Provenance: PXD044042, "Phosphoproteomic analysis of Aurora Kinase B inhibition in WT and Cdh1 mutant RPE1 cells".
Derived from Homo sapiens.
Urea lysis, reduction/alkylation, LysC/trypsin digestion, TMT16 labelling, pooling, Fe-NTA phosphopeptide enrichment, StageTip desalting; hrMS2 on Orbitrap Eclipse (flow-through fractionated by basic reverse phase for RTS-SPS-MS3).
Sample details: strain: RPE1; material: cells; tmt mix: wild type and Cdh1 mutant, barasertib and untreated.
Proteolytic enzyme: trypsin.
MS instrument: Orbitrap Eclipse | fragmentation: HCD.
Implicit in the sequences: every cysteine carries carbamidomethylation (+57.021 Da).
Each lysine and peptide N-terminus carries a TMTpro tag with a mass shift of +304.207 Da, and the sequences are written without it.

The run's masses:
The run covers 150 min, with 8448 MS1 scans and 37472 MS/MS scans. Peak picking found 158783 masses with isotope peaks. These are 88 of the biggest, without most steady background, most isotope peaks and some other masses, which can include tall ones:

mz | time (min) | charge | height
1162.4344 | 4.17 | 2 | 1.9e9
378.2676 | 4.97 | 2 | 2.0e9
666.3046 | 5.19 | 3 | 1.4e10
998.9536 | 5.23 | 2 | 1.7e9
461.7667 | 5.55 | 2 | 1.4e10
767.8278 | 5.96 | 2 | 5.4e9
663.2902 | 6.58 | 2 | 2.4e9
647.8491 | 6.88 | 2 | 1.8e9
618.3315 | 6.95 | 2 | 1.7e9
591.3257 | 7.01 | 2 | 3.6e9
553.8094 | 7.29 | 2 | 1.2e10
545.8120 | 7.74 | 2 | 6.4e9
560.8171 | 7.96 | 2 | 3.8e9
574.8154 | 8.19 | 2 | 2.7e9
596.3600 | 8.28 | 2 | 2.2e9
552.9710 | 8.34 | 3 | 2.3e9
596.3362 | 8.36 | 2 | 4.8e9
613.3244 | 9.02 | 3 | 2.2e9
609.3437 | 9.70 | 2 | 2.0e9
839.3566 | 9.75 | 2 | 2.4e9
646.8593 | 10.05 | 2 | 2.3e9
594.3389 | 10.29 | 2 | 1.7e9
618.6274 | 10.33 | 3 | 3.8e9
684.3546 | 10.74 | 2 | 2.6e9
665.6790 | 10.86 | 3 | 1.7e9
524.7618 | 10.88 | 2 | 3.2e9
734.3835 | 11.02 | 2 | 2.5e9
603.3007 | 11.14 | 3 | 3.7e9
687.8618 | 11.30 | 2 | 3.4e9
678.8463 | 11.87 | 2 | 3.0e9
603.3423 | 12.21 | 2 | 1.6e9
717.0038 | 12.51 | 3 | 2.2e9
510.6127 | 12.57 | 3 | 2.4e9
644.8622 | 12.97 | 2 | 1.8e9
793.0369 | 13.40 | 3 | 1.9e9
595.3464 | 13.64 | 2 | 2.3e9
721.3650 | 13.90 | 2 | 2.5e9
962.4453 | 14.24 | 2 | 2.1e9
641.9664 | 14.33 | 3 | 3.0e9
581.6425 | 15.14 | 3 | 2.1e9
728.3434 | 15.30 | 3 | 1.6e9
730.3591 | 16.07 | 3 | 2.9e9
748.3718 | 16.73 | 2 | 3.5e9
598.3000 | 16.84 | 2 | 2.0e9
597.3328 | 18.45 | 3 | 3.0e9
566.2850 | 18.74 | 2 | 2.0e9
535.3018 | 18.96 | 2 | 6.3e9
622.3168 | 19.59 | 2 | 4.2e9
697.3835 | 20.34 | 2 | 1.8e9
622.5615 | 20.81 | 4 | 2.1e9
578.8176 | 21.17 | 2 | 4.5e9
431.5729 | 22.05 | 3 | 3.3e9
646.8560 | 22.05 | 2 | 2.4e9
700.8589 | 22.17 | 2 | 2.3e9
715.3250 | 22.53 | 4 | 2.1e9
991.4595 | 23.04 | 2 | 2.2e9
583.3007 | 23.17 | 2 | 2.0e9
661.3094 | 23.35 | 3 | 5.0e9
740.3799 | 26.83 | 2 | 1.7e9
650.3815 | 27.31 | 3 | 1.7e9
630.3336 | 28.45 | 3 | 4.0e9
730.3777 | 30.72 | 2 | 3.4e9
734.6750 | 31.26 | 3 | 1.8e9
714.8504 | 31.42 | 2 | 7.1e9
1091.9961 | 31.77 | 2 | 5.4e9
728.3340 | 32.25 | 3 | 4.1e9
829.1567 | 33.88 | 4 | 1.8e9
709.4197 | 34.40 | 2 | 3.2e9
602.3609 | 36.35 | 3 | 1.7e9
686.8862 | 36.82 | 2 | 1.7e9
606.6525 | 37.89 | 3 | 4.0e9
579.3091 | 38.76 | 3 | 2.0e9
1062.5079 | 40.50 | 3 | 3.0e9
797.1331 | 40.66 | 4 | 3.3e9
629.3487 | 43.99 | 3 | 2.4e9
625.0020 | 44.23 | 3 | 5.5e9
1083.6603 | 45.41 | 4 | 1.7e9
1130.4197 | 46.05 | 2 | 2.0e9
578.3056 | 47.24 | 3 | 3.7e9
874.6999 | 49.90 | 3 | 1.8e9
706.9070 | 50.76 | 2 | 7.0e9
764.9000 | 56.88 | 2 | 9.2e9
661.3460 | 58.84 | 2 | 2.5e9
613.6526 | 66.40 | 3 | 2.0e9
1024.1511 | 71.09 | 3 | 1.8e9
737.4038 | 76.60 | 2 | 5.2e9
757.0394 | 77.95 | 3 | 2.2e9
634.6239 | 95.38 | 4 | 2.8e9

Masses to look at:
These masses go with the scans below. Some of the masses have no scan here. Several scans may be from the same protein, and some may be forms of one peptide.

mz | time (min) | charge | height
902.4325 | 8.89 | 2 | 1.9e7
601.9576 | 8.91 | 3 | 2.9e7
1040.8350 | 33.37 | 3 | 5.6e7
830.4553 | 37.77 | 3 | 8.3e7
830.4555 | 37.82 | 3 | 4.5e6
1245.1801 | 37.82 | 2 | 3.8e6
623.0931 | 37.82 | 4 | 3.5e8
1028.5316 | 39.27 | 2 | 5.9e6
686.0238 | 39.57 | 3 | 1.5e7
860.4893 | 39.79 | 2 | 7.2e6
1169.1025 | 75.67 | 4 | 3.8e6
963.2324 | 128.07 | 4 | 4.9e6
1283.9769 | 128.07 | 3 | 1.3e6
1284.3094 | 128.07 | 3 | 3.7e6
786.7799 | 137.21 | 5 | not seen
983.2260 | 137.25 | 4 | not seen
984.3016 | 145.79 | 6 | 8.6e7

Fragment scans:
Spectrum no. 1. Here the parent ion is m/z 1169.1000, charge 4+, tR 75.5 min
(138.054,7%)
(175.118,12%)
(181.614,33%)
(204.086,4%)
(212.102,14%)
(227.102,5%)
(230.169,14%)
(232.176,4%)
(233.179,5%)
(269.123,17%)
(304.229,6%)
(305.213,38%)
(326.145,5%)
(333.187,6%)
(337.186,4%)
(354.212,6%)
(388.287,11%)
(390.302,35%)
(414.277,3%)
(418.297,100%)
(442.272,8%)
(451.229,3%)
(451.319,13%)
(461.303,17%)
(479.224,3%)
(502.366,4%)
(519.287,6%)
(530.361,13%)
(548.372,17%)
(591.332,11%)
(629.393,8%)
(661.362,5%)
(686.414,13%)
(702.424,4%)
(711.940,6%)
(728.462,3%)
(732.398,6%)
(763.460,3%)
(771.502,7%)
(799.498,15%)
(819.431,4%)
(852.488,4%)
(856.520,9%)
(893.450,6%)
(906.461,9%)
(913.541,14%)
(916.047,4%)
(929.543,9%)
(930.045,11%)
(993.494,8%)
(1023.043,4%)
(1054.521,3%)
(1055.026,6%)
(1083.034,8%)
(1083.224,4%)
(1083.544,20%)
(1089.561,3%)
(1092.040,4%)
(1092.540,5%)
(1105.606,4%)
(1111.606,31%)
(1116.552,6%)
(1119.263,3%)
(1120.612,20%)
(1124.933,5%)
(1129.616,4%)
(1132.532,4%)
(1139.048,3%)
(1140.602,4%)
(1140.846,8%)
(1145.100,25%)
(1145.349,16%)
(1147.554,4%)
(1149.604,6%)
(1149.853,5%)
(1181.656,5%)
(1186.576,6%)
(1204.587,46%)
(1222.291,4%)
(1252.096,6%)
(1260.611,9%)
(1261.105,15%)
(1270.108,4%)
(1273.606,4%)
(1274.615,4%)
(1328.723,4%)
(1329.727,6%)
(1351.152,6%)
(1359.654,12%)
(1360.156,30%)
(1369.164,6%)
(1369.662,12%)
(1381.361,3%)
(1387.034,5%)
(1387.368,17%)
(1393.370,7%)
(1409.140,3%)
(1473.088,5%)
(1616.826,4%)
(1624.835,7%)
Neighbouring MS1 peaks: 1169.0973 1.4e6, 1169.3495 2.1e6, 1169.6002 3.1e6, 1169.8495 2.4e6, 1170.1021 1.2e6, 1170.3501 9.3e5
Possible sequences:
  LPNGLGGPNGFPKPTPEEGPPELNRQS(+79.97)PNSSSAAASVASR [secure, 98%]
Fragment assignments: 175.118 y1+; 333.187 y3+; 519.287 y5+; 661.362 y7+; 732.398 y8+; 819.431 y9+; 906.461 y10+; 993.494 y11+; 1204.587 y13+; 418.297 b1+; 629.393 b3+; 686.414 b4+; 799.498 b5+; 856.520 b6+; 913.541 b7+; 1181.656 b10+; 1328.723 b11+; 929.543 b13++; 1186.576 y13-H2O+; 1273.606 y14-H3PO4+; 1054.521 y21-H3PO4++; 1083.034 y22-H3PO4++; 1147.554 y23-H3PO4++; 1260.611 y25-H3PO4++; 1359.654 y27-H3PO4++; 390.302 a1+; 771.502 a5+; 212.102 int GGP; 269.123 int PNG; 326.145 int GGPN; 728.462 int PKPT; 305.213 intact tag; 930.045 b13++ isotope; 1055.026 y21-H3PO4++ isotope; 1083.544 y22-H3PO4++ isotope; 1261.105 y25-H3PO4++ isotope; 1274.615 y14-H3PO4+ isotope; 1329.727 b11+ isotope; 1360.156 y27-H3PO4++ isotope

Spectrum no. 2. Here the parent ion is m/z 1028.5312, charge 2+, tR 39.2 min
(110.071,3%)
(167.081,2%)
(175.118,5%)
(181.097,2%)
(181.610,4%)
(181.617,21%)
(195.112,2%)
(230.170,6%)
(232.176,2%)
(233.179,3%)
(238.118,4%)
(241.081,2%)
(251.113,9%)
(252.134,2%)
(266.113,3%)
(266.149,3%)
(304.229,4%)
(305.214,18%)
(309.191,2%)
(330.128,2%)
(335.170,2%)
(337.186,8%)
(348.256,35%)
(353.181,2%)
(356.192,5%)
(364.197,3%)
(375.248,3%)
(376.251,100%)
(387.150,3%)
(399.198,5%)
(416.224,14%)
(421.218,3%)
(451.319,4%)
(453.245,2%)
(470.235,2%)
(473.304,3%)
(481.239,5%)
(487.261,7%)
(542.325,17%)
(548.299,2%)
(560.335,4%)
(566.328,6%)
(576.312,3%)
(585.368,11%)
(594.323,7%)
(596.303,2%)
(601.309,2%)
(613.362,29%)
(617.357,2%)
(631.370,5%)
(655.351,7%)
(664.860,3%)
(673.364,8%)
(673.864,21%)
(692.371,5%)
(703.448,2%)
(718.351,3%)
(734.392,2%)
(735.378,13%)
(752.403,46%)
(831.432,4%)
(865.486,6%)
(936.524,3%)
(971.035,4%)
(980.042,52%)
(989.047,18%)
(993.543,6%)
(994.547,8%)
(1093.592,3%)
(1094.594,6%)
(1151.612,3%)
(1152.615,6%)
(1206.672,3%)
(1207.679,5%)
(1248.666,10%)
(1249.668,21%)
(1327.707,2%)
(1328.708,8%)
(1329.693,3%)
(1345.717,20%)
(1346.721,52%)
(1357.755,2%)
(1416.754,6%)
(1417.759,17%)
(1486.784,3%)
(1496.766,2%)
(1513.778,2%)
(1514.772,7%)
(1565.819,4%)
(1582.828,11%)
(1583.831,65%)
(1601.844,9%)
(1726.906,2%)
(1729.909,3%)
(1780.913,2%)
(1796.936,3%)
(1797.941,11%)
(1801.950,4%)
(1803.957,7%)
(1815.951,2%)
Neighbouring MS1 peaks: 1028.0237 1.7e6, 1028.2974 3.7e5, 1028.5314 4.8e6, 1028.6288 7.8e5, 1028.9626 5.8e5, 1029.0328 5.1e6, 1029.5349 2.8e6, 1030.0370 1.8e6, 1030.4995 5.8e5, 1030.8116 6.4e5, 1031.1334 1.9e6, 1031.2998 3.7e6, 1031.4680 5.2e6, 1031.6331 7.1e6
Possible sequences:
  APS(+79.97)APPGTGALPPAAPSGR [secure, 99%]
Fragment assignments: 175.118 y1+; 416.224 y4+; 487.261 y5+; 655.351 y7+; 752.403 y8+; 865.486 y9+; 936.524 y10+; 993.543 y11+; 1094.594 y12+; 1151.612 y13+; 576.312 y13++; 1248.666 y14+; 1345.717 y15+; 673.364 y15++; 1416.754 y16+; 376.251 b1+; 473.304 b2+; 399.198 y4-NH3+; 470.235 y5-NH3+; 734.392 y8-H2O+; 735.378 y8-NH3+; 1327.707 y15-H2O+; 1582.828 y18-H3PO4+; 542.325 b3-H3PO4+; 613.362 b4-H3PO4+; 1093.592 b10-H3PO4+; 1206.672 b11-H3PO4+; 348.256 a1+; 195.112 int PP; 252.134 int PPG; 266.149 int APP; 337.186 int PPAA; 353.181 int PPGT; 481.239 int PPGTGA; 305.214 intact tag

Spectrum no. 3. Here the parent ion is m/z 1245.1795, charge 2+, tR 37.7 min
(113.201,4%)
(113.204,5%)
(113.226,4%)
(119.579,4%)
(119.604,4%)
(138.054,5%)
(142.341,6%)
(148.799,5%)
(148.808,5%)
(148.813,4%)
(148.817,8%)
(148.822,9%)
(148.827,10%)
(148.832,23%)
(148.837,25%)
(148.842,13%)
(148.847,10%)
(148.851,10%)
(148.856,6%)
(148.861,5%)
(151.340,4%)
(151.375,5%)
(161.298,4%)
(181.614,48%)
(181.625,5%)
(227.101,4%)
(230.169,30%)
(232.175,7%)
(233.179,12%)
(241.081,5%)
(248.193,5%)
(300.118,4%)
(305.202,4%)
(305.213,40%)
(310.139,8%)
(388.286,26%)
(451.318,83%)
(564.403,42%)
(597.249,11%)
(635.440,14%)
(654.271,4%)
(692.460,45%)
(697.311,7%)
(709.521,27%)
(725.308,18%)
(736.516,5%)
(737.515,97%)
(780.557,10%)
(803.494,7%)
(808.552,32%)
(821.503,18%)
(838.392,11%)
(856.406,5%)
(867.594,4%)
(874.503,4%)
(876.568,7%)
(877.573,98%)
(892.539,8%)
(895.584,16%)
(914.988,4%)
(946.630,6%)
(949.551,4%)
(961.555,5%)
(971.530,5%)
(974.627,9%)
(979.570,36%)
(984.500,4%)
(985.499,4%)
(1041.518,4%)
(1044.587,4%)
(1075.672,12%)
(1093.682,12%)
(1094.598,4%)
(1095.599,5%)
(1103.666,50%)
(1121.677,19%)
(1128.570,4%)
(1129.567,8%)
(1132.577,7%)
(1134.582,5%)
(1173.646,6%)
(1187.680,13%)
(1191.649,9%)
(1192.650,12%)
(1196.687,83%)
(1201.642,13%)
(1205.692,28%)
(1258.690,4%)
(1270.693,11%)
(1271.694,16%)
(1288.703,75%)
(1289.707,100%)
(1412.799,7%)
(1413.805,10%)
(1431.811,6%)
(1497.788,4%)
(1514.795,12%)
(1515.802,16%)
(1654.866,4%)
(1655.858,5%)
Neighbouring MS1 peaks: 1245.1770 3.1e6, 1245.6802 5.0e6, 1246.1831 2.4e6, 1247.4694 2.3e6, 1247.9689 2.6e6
Possible sequences:
  KAS(+79.97)PEPPDSAEGALK [secure, 99%]
Fragment assignments: 451.318 y1+; 564.403 y2+; 635.440 y3+; 692.460 y4+; 821.503 y5+; 892.539 y6+; 979.570 y7+; 1094.598 y8+; 1191.649 y9+; 1288.703 y10+; 1514.795 y12+; 737.515 b1+; 808.552 b2+; 1201.642 b5+; 803.494 y5-H2O+; 961.555 y7-H2O+; 1173.646 y9-H2O+; 1270.693 y10-H2O+; 1654.866 y14-H3PO4+; 877.573 b3-H3PO4+; 974.627 b4-H3PO4+; 1103.666 b5-H3PO4+; 1412.799 b8-H3PO4+; 709.521 a1+; 780.557 a2+; 227.101 int PE; 300.118 int PDS; 310.139 int PPD; 597.249 int PPDSAE; 305.213 intact tag; 1095.599 y8+ isotope; 1192.650 y9+ isotope; 1271.694 y10-H2O+ isotope; 1289.707 y10+ isotope; 1413.805 b8-H3PO4+ isotope; 1515.802 y12+ isotope; 1655.858 y14-H3PO4+ isotope

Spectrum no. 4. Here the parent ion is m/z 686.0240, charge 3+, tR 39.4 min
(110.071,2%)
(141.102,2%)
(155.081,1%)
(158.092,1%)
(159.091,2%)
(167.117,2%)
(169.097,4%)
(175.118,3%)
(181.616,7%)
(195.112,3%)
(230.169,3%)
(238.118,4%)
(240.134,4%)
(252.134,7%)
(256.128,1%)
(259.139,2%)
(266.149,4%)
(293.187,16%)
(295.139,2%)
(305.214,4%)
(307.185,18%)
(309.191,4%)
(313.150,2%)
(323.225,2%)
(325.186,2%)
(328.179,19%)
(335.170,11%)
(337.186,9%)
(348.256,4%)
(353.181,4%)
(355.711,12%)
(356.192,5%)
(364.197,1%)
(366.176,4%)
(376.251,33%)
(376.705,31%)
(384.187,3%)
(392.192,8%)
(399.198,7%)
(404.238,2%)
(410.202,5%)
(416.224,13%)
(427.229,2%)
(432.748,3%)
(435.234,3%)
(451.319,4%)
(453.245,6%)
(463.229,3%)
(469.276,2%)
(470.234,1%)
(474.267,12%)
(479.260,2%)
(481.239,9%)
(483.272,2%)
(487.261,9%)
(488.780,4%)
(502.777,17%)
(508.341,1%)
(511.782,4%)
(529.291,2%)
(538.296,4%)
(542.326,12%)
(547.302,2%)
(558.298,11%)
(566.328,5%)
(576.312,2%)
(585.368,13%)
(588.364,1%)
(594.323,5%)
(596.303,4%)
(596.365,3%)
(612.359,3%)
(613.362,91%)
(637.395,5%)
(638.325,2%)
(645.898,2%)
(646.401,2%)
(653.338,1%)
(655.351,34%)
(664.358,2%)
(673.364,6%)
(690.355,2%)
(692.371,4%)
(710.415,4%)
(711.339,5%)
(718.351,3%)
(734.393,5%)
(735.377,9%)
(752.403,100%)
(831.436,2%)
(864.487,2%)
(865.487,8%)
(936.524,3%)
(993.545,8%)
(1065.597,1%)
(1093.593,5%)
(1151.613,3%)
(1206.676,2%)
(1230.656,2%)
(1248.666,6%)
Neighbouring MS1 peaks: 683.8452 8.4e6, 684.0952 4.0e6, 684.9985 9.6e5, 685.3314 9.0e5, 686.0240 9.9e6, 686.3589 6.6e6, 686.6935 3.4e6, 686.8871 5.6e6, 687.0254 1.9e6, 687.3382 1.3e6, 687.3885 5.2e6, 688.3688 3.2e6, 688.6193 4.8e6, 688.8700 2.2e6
Same neutral mass as scan 2, in a different charge state and at about the same time. The peaks in common include that scan's y8+, y9+, y10+, y11+, y13+, y13++, y14+ and y15++.
Possible sequences:
  APS(+79.97)APPGTGALPPAAPSGR [secure, 99%]
Fragment assignments: 175.118 y1+; 416.224 y4+; 487.261 y5+; 558.298 y6+; 655.351 y7+; 328.179 y7++; 752.403 y8+; 376.705 y8++; 865.487 y9+; 936.524 y10+; 993.545 y11+; 1151.613 y13+; 576.312 y13++; 1248.666 y14+; 673.364 y15++; 376.251 b1+; 711.339 b4+; 158.092 y1-NH3+; 399.198 y4-NH3+; 470.234 y5-NH3+; 638.325 y7-NH3+; 734.393 y8-H2O+; 735.377 y8-NH3+; 1230.656 y14-H2O+; 664.358 y15-H2O++; 542.326 b3-H3PO4+; 613.362 b4-H3PO4+; 710.415 b5-H3PO4+; 864.487 b7-H3PO4+; 1093.593 b10-H3PO4+; 1206.676 b11-H3PO4+; 348.256 a1+; 141.102 int AP-CO; 155.081 int PG; 167.117 int PP-CO; 169.097 int AP; 195.112 int PP; 238.118 int PGT-H2O; 240.134 int PAA; 252.134 int PPG; 256.128 int PGT; 266.149 int APP; 313.150 int PGTG; 337.186 int PPAA; 353.181 int PPGT; 384.187 int PGTGA; 410.202 int PPGTG; 481.239 int PPGTGA; 305.214 intact tag

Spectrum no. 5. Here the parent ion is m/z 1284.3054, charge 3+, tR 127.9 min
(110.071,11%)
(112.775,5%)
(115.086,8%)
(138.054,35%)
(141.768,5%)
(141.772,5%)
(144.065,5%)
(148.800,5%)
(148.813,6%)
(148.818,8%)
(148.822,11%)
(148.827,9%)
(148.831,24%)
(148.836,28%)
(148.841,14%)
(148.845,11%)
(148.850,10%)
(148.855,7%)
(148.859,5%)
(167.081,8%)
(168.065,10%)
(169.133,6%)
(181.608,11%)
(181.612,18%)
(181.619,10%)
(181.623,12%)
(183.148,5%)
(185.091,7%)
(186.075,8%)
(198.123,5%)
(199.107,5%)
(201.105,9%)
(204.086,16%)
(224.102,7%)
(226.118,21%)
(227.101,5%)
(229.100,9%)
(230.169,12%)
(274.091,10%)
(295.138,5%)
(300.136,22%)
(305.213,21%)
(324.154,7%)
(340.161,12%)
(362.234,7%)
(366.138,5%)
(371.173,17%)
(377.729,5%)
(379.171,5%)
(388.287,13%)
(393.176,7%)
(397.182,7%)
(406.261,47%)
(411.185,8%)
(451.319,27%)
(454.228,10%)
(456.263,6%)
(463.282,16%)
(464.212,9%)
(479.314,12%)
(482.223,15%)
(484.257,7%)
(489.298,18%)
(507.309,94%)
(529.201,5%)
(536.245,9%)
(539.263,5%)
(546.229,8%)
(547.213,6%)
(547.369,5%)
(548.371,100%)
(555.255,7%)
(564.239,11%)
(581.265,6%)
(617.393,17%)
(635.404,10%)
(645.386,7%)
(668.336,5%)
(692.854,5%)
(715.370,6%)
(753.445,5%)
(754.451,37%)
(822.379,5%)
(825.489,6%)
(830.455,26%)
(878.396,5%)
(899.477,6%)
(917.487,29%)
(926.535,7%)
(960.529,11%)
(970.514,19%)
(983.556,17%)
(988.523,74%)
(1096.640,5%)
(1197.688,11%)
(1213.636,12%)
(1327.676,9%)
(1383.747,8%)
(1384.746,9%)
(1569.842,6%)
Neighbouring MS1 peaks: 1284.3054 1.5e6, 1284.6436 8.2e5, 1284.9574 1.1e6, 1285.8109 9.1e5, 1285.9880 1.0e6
Possible sequences:
  TTPPESAPQNGPSPMAALMSVADTLGTAHS(+79.97)PK selected as M+1 [probable, 95%]
Fragment assignments: 451.319 y1+; 548.371 y2+; 715.370 y3+; 406.261 b1+; 507.309 b2+; 830.455 b5+; 917.487 b6+; 988.523 b7+; 1213.636 b9+; 1327.676 b10+; 617.393 y3-H3PO4+; 754.451 y4-H3PO4+; 377.729 y4-H3PO4++; 825.489 y5-H3PO4+; 926.535 y6-H3PO4+; 983.556 y7-H3PO4+; 1096.640 y8-H3PO4+; 1197.688 y9-H3PO4+; 1383.747 y11-H3PO4+; 1569.842 y13-H3PO4+; 489.298 b2-H2O+; 899.477 b6-H2O+; 970.514 b7-H2O+; 479.314 a2+; 960.529 a7+; 167.081 int PS-H2O; 185.091 int PS; 198.123 int PQ-CO; 199.107 int TP; 201.105 int PM-CO; 226.118 int PQ; 227.101 int PE; 229.100 int PM; 300.136 int PMA; 324.154 int PPE; 340.161 int PQN; 371.173 int PMAA; 397.182 int PQNG; 411.185 int PPES; 482.223 int PPESA; 484.257 int PMAAL; 555.255 int PSPMAA; 581.265 int PQNGPS; 110.071 immonium H; 305.213 intact tag; 1384.746 y11-H3PO4+ isotope

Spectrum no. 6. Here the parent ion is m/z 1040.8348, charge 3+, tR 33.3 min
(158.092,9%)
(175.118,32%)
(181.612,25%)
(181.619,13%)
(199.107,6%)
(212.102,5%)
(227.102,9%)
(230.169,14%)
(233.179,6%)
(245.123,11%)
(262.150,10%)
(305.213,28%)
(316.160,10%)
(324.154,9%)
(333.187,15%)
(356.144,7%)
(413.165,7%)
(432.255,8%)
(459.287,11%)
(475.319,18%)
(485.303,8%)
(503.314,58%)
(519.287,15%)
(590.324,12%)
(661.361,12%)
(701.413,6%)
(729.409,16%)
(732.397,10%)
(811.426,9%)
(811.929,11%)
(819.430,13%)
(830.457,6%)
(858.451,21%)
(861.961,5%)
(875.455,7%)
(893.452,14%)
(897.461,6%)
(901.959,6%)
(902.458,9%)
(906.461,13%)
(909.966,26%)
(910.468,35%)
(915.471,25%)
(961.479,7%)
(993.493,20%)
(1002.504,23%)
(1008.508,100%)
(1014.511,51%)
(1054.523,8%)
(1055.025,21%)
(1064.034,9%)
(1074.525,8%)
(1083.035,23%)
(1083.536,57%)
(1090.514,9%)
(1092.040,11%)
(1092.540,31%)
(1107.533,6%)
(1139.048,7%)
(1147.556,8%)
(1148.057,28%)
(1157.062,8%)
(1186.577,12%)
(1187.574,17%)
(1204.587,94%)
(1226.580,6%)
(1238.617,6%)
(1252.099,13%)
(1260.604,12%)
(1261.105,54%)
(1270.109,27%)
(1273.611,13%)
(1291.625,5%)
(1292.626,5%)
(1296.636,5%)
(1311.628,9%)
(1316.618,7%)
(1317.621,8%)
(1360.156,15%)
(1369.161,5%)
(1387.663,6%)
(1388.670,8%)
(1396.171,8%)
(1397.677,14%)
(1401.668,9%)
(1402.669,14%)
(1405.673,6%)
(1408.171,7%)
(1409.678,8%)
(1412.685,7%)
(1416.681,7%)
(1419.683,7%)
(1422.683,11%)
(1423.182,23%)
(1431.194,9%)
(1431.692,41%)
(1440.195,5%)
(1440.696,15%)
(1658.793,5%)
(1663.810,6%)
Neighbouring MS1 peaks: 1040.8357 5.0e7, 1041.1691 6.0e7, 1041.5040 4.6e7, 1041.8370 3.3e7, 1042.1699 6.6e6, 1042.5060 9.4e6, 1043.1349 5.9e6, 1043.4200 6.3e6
Relative to scan 1, this peptide measures about 1552.89 Da lighter. Recurring here: scan 1's y3+, y5+, y7+, y8+, y9+, y10+, y11+ and y13+.
Possible sequences:
  PTPEEGPPELNRQS(+79.97)PNSSSAAASVASR [secure, 99%]
Fragment assignments: 175.118 y1+; 262.150 y2+; 333.187 y3+; 432.255 y4+; 519.287 y5+; 590.324 y6+; 661.361 y7+; 732.397 y8+; 819.430 y9+; 906.461 y10+; 993.493 y11+; 1107.533 y12+; 1204.587 y13+; 503.314 b2+; 729.409 b4+; 858.451 b5+; 915.471 b6+; 1238.617 b9+; 811.426 b12++; 875.455 b13++; 158.092 y1-NH3+; 245.123 y2-NH3+; 316.160 y3-NH3+; 1090.514 y12-NH3+; 1186.577 y13-H2O+; 1273.611 y14-H3PO4+; 1401.668 y15-H3PO4+; 1054.523 y21-H3PO4++; 1083.035 y22-H3PO4++; 1147.556 y23-H3PO4++; 1260.604 y25-H3PO4++; 485.303 b2-H2O+; 897.461 b6-H2O+; 909.966 b14-H3PO4++; 475.319 a2+; 701.413 a4+; 830.457 a5+; 324.154 int PPE; 356.144 int PEE; 413.165 int PEEG; 305.213 intact tag; 811.929 b12++ isotope; 910.468 b14-H3PO4++ isotope; 1055.025 y21-H3PO4++ isotope; 1083.536 y22-H3PO4++ isotope; 1187.574 y13-H2O+ isotope; 1402.669 y15-H3PO4+ isotope

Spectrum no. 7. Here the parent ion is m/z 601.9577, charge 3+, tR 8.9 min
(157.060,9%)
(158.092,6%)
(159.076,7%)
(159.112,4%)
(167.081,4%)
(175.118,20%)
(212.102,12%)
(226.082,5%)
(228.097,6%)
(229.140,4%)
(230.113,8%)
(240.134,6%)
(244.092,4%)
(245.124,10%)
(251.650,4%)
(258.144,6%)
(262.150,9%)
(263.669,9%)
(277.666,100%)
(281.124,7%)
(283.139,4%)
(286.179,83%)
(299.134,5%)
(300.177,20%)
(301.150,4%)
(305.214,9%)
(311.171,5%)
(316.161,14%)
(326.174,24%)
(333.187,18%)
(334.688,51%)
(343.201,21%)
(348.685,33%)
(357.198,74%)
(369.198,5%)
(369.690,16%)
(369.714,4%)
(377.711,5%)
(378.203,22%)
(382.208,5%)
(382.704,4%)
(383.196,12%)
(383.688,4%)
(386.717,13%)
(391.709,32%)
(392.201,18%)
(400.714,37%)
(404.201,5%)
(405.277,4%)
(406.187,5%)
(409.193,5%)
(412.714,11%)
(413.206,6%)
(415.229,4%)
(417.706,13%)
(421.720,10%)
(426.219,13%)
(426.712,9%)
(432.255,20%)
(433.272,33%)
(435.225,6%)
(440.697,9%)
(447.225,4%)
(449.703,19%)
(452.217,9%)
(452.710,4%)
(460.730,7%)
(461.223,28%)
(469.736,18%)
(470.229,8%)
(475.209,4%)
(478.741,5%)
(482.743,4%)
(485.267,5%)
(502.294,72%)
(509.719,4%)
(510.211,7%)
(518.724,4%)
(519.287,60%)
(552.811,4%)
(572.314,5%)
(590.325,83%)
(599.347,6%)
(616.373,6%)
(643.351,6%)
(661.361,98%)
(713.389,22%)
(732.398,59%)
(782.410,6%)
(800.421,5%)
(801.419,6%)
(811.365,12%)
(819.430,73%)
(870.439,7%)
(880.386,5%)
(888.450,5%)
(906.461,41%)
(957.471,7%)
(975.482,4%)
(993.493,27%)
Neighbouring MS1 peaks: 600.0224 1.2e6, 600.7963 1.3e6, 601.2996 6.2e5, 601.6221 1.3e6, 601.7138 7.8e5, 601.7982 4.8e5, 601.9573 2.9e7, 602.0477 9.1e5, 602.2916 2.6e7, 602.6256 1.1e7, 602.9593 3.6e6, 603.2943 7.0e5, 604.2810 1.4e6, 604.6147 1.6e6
Relative to scan 6, the neutral mass is about 1316.63 Da lighter. The peaks in common include scan 6's y4+, y5+, y6+, y7+, y8+, y9+, y10+ and y11+.
Possible sequences:
  QS(+79.97)PNSSSAAASVASR [secure, 99%]
Fragment assignments: 175.118 y1+; 262.150 y2+; 333.187 y3+; 432.255 y4+; 519.287 y5+; 590.325 y6+; 661.361 y7+; 732.398 y8+; 819.430 y9+; 906.461 y10+; 993.493 y11+; 433.272 b1+; 811.365 b4+; 158.092 y1-NH3+; 245.124 y2-NH3+; 316.161 y3-NH3+; 415.229 y4-NH3+; 572.314 y6-H2O+; 643.351 y7-H2O+; 801.419 y9-H2O+; 888.450 y10-H2O+; 975.482 y11-H2O+; 502.294 b2-H3PO4+; 599.347 b3-H3PO4+; 713.389 b4-H3PO4+; 800.421 b5-H3PO4+; 880.386 b5-H2O+; 405.277 a1+; 159.076 int SA; 212.102 int PN; 230.113 int SAA; 240.134 int ASV-H2O; 258.144 int ASV; 281.124 int PNS-H2O; 299.134 int PNS; 301.150 int SAAA; 305.214 intact tag

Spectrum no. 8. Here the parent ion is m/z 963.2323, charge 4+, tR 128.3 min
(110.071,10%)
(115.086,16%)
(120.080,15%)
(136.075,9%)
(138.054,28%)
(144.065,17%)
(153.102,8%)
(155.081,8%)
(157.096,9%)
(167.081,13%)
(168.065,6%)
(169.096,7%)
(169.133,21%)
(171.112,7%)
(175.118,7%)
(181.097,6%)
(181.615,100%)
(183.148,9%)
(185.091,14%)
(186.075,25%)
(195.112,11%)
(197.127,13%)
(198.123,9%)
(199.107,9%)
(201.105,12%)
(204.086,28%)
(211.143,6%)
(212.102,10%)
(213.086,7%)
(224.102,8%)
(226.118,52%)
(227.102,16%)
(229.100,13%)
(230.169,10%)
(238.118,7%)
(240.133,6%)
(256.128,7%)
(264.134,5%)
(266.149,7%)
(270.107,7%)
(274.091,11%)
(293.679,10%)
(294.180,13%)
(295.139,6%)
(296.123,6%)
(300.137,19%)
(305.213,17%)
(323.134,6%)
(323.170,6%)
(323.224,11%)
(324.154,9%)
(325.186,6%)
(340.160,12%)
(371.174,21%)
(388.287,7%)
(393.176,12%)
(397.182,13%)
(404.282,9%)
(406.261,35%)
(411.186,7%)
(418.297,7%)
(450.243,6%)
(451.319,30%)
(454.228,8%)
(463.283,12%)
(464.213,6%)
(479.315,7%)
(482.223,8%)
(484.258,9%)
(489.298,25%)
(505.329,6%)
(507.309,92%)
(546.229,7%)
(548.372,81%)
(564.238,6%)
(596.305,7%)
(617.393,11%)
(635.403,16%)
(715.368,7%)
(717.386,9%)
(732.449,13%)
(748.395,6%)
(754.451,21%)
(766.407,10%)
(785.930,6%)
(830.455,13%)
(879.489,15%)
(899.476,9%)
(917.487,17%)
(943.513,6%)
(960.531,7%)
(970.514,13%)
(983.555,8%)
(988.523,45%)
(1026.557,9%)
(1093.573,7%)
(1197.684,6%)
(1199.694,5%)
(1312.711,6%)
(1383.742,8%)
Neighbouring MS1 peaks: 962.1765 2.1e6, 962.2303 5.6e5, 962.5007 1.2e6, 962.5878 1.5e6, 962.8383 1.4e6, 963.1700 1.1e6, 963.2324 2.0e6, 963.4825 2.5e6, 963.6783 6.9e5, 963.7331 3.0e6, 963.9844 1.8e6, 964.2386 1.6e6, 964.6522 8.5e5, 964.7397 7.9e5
Possible sequences:
  TTPPESAPQNGPSPMAALMSVADTLGTAHS(+79.97)PK [probable, 85%]
Fragment assignments: 451.319 y1+; 548.372 y2+; 715.368 y3+; 406.261 b1+; 507.309 b2+; 830.455 b5+; 917.487 b6+; 988.523 b7+; 617.393 y3-H3PO4+; 754.451 y4-H3PO4+; 983.555 y7-H3PO4+; 1197.684 y9-H3PO4+; 1312.711 y10-H3PO4+; 1383.742 y11-H3PO4+; 489.298 b2-H2O+; 899.476 b6-H2O+; 970.514 b7-H2O+; 479.315 a2+; 960.531 a7+; 238.118 int SAP-H2O; 256.128 int SAP; 300.137 int PMA; 324.154 int PPE; 340.160 int PQN; 371.174 int PMAA; 397.182 int PQNG; 411.186 int PPES; 482.223 int PPESA; 484.258 int PMAAL; 110.071 immonium H; 305.213 intact tag

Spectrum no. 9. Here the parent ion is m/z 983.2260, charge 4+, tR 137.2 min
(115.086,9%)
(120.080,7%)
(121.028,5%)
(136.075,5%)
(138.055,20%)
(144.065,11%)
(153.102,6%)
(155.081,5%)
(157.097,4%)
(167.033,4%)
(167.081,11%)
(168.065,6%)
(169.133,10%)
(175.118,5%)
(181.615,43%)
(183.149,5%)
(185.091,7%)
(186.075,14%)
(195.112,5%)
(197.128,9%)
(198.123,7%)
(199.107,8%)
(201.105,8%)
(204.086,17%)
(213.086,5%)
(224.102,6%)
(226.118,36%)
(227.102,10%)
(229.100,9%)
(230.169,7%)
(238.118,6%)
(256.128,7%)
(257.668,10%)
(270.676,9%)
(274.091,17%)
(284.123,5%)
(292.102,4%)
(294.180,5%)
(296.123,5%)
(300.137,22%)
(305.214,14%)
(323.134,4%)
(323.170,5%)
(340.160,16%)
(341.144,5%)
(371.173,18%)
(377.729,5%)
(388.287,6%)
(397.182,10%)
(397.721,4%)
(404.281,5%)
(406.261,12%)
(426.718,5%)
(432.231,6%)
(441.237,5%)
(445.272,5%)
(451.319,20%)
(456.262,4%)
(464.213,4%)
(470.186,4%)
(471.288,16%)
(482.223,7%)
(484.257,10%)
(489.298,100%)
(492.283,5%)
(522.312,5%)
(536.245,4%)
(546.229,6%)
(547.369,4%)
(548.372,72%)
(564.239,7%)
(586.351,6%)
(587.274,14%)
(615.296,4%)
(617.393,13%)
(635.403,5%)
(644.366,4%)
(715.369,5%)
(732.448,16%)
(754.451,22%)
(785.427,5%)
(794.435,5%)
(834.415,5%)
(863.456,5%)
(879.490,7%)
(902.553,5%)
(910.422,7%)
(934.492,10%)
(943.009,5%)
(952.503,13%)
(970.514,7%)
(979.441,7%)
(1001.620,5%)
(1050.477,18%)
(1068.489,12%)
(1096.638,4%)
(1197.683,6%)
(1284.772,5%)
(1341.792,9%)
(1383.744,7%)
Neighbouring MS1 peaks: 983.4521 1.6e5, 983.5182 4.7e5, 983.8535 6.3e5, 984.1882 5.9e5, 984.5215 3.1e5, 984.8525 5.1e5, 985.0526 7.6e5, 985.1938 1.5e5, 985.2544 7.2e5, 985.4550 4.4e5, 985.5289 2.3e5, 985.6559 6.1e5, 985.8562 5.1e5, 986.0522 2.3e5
Relative to scan 8, this peptide measures about 79.97 Da heavier. Recurring here: scan 8's b1+, y1+, y2+ and y3+. Shifted by that mass: scan 8's b2+ to 587.274, b5+ to 910.422, b7+ to 1068.489.
Possible sequences:
  TT(+79.97)PPESAPQNGPSPMAALMSVADTLGTAHS(+79.97)PK [probable, 90%]
Fragment assignments: 451.319 y1+; 548.372 y2+; 715.369 y3+; 426.718 y4++; 834.415 y13++; 406.261 b1+; 587.274 b2+; 910.422 b5+; 1068.489 b7+; 617.393 y3-H3PO4+; 754.451 y4-H3PO4+; 377.729 y4-H3PO4++; 492.283 y7-H3PO4++; 1096.638 y8-H3PO4+; 1197.683 y9-H3PO4+; 1383.744 y11-H3PO4+; 785.427 y13-H3PO4++; 943.009 y16-H3PO4++; 489.298 b2-H3PO4+; 586.351 b3-H3PO4+; 979.441 b6-H2O+; 970.514 b7-H3PO4+; 1050.477 b7-H2O+; 238.118 int SAP-H2O; 256.128 int SAP; 300.137 int PMA; 340.160 int PQN; 371.173 int PMAA; 397.182 int PQNG; 482.223 int PPESA; 484.257 int PMAAL; 615.296 int PMAALM; 305.214 intact tag

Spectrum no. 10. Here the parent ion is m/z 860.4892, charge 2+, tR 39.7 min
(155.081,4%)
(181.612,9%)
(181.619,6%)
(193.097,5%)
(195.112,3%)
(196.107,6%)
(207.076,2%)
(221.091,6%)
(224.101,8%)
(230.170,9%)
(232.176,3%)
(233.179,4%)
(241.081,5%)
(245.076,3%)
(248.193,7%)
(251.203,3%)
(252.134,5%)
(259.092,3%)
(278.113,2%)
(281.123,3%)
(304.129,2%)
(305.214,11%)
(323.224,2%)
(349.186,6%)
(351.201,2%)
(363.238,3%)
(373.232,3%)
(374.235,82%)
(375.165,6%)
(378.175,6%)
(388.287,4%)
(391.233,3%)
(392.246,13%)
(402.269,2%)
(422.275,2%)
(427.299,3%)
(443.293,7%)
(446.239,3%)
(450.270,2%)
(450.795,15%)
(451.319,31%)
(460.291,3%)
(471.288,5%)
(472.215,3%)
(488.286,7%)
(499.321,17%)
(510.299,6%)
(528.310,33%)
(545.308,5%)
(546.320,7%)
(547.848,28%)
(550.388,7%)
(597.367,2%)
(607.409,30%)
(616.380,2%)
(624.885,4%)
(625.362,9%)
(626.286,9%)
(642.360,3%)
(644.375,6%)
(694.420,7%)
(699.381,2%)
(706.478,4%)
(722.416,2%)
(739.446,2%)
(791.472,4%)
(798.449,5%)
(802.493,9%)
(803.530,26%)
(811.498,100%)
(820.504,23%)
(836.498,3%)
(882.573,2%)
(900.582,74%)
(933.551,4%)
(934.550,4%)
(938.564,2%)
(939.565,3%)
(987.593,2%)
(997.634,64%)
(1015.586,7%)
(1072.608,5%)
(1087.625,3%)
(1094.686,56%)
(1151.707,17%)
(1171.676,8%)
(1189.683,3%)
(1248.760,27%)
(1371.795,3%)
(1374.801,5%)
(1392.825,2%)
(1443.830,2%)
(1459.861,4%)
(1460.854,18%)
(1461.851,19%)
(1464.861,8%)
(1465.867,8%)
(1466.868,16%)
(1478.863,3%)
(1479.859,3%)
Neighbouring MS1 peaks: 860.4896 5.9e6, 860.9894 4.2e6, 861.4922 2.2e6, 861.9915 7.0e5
Possible sequences:
  S(+79.97)PGPPPPVGVK [secure, 99%]
Fragment assignments: 451.319 y1+; 550.388 y2+; 607.409 y3+; 706.478 y4+; 803.530 y5+; 402.269 y5++; 900.582 y6+; 450.795 y6++; 997.634 y7+; 499.321 y7++; 1094.686 y8+; 547.848 y8++; 1151.707 y9+; 1248.760 y10+; 624.885 y10++; 472.215 b1+; 626.286 b3+; 471.288 b2-H3PO4+; 528.310 b3-H3PO4+; 625.362 b4-H3PO4+; 722.416 b5-H3PO4+; 1015.586 b8-H3PO4+; 1072.608 b9-H3PO4+; 1171.676 b10-H3PO4+; 811.498 prec-H3PO4++; 155.081 int PG; 195.112 int PP; 252.134 int PGP; 349.186 int PGPP; 351.201 int PPVG; 391.233 int PPPV; 446.239 int PGPPP; 450.270 int PPVGV; 488.286 int PPPPV; 545.308 int PPPPVG; 305.214 intact tag

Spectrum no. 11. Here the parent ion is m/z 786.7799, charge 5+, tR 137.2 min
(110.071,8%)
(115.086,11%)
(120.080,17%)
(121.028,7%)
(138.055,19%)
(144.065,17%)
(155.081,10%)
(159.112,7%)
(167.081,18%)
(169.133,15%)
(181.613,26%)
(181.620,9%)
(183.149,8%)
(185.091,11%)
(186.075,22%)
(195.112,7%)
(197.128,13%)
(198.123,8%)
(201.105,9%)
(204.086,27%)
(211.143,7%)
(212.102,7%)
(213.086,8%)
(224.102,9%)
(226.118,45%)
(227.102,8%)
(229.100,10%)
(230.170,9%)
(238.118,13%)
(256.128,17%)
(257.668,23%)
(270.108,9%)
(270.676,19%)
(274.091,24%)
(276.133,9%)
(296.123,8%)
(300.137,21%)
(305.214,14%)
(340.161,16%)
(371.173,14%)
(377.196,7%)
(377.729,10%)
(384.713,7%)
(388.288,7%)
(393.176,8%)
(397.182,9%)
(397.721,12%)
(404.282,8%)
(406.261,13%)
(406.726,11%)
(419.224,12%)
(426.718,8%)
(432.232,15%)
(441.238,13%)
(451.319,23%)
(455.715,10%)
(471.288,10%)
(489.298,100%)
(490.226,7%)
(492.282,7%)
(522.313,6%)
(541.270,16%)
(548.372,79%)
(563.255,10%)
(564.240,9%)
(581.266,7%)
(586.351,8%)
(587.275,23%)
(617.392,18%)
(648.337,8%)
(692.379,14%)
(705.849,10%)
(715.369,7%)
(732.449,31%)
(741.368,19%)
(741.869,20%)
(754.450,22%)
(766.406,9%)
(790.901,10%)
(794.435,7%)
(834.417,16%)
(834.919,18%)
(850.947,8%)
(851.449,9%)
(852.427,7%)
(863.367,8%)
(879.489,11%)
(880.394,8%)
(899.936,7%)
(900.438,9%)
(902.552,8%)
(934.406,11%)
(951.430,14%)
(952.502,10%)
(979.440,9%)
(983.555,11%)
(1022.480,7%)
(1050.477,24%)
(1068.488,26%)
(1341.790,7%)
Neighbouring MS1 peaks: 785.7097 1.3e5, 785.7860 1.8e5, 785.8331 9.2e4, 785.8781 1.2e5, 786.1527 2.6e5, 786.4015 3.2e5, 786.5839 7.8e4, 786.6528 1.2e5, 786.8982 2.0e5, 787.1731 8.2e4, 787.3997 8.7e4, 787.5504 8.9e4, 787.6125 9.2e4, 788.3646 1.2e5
The same neutral mass as scan 9, in a different charge state and at about the same time. Shared peaks include scan 9's b1+, b2+, b7+, y1+, y2+, y3+, y4++ and y13++.
Possible sequences:
  TT(+79.97)PPESAPQNGPSPMAALMSVADTLGTAHS(+79.97)PK [probable, 90%]
Fragment assignments: 451.319 y1+; 548.372 y2+; 715.369 y3+; 852.427 y4+; 426.718 y4++; 541.270 y7++; 648.337 y9++; 705.849 y10++; 741.368 y11++; 790.901 y12++; 834.417 y13++; 899.936 y14++; 406.261 b1+; 587.275 b2+; 1068.488 b7+; 617.392 y3-H3PO4+; 754.450 y4-H3PO4+; 377.729 y4-H3PO4++; 983.555 y7-H3PO4+; 492.282 y7-H3PO4++; 692.379 y11-H3PO4++; 850.947 y14-H3PO4++; 489.298 b2-H3PO4+; 586.351 b3-H3PO4+; 979.440 b6-H2O+; 1050.477 b7-H2O+; 238.118 int SAP-H2O; 256.128 int SAP; 300.137 int PMA; 340.161 int PQN; 371.173 int PMAA; 397.182 int PQNG; 581.266 int PQNGPS; 110.071 immonium H; 305.214 intact tag; 741.869 y11++ isotope; 834.919 y13++ isotope; 851.449 y14-H3PO4++ isotope; 900.438 y14++ isotope

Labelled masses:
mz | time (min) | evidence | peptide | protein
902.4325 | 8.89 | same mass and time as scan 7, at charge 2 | QS(+79.97)PNSSSAAASVASR | IRF2BPL
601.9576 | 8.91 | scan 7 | QS(+79.97)PNSSSAAASVASR | IRF2BPL
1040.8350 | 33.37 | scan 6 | PTPEEGPPELNRQS(+79.97)PNSSSAAASVASR | IRF2BPL
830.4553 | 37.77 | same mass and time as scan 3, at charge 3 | KAS(+79.97)PEPPDSAEGALK | IRF2BPL
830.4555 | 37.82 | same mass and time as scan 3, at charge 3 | KAS(+79.97)PEPPDSAEGALK | IRF2BPL
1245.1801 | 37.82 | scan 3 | KAS(+79.97)PEPPDSAEGALK | IRF2BPL
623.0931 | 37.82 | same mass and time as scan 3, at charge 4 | KAS(+79.97)PEPPDSAEGALK | IRF2BPL
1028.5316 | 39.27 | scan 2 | APS(+79.97)APPGTGALPPAAPSGR | IRF2BPL
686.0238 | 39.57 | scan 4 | APS(+79.97)APPGTGALPPAAPSGR | IRF2BPL
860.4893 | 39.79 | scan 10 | S(+79.97)PGPPPPVGVK | IRF2BPL
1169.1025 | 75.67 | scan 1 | LPNGLGGPNGFPKPTPEEGPPELNRQS(+79.97)PNSSSAAASVASR | IRF2BPL
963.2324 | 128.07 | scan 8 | TTPPESAPQNGPSPMAALMSVADTLGTAHS(+79.97)PK | IRF2BPL
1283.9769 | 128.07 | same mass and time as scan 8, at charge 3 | TTPPESAPQNGPSPMAALMSVADTLGTAHS(+79.97)PK | IRF2BPL
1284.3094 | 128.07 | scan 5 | TTPPESAPQNGPSPMAALMSVADTLGTAHS(+79.97)PK selected as M+1 | IRF2BPL
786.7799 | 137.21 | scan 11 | TT(+79.97)PPESAPQNGPSPMAALMSVADTLGTAHS(+79.97)PK | IRF2BPL
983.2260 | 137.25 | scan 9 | TT(+79.97)PPESAPQNGPSPMAALMSVADTLGTAHS(+79.97)PK | IRF2BPL
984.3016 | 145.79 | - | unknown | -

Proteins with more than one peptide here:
- Scans 1, 2, 3, 4, 5, 6, 7, 8, 9, 10 and 11: 7 peptides of Probable E3 ubiquitin-protein ligase IRF2BPL (IRF2BPL, Q9H1B7). These scans cover residues 69-79, 189-228, 517-535, 545-559 and 610-641 of its 796 residues.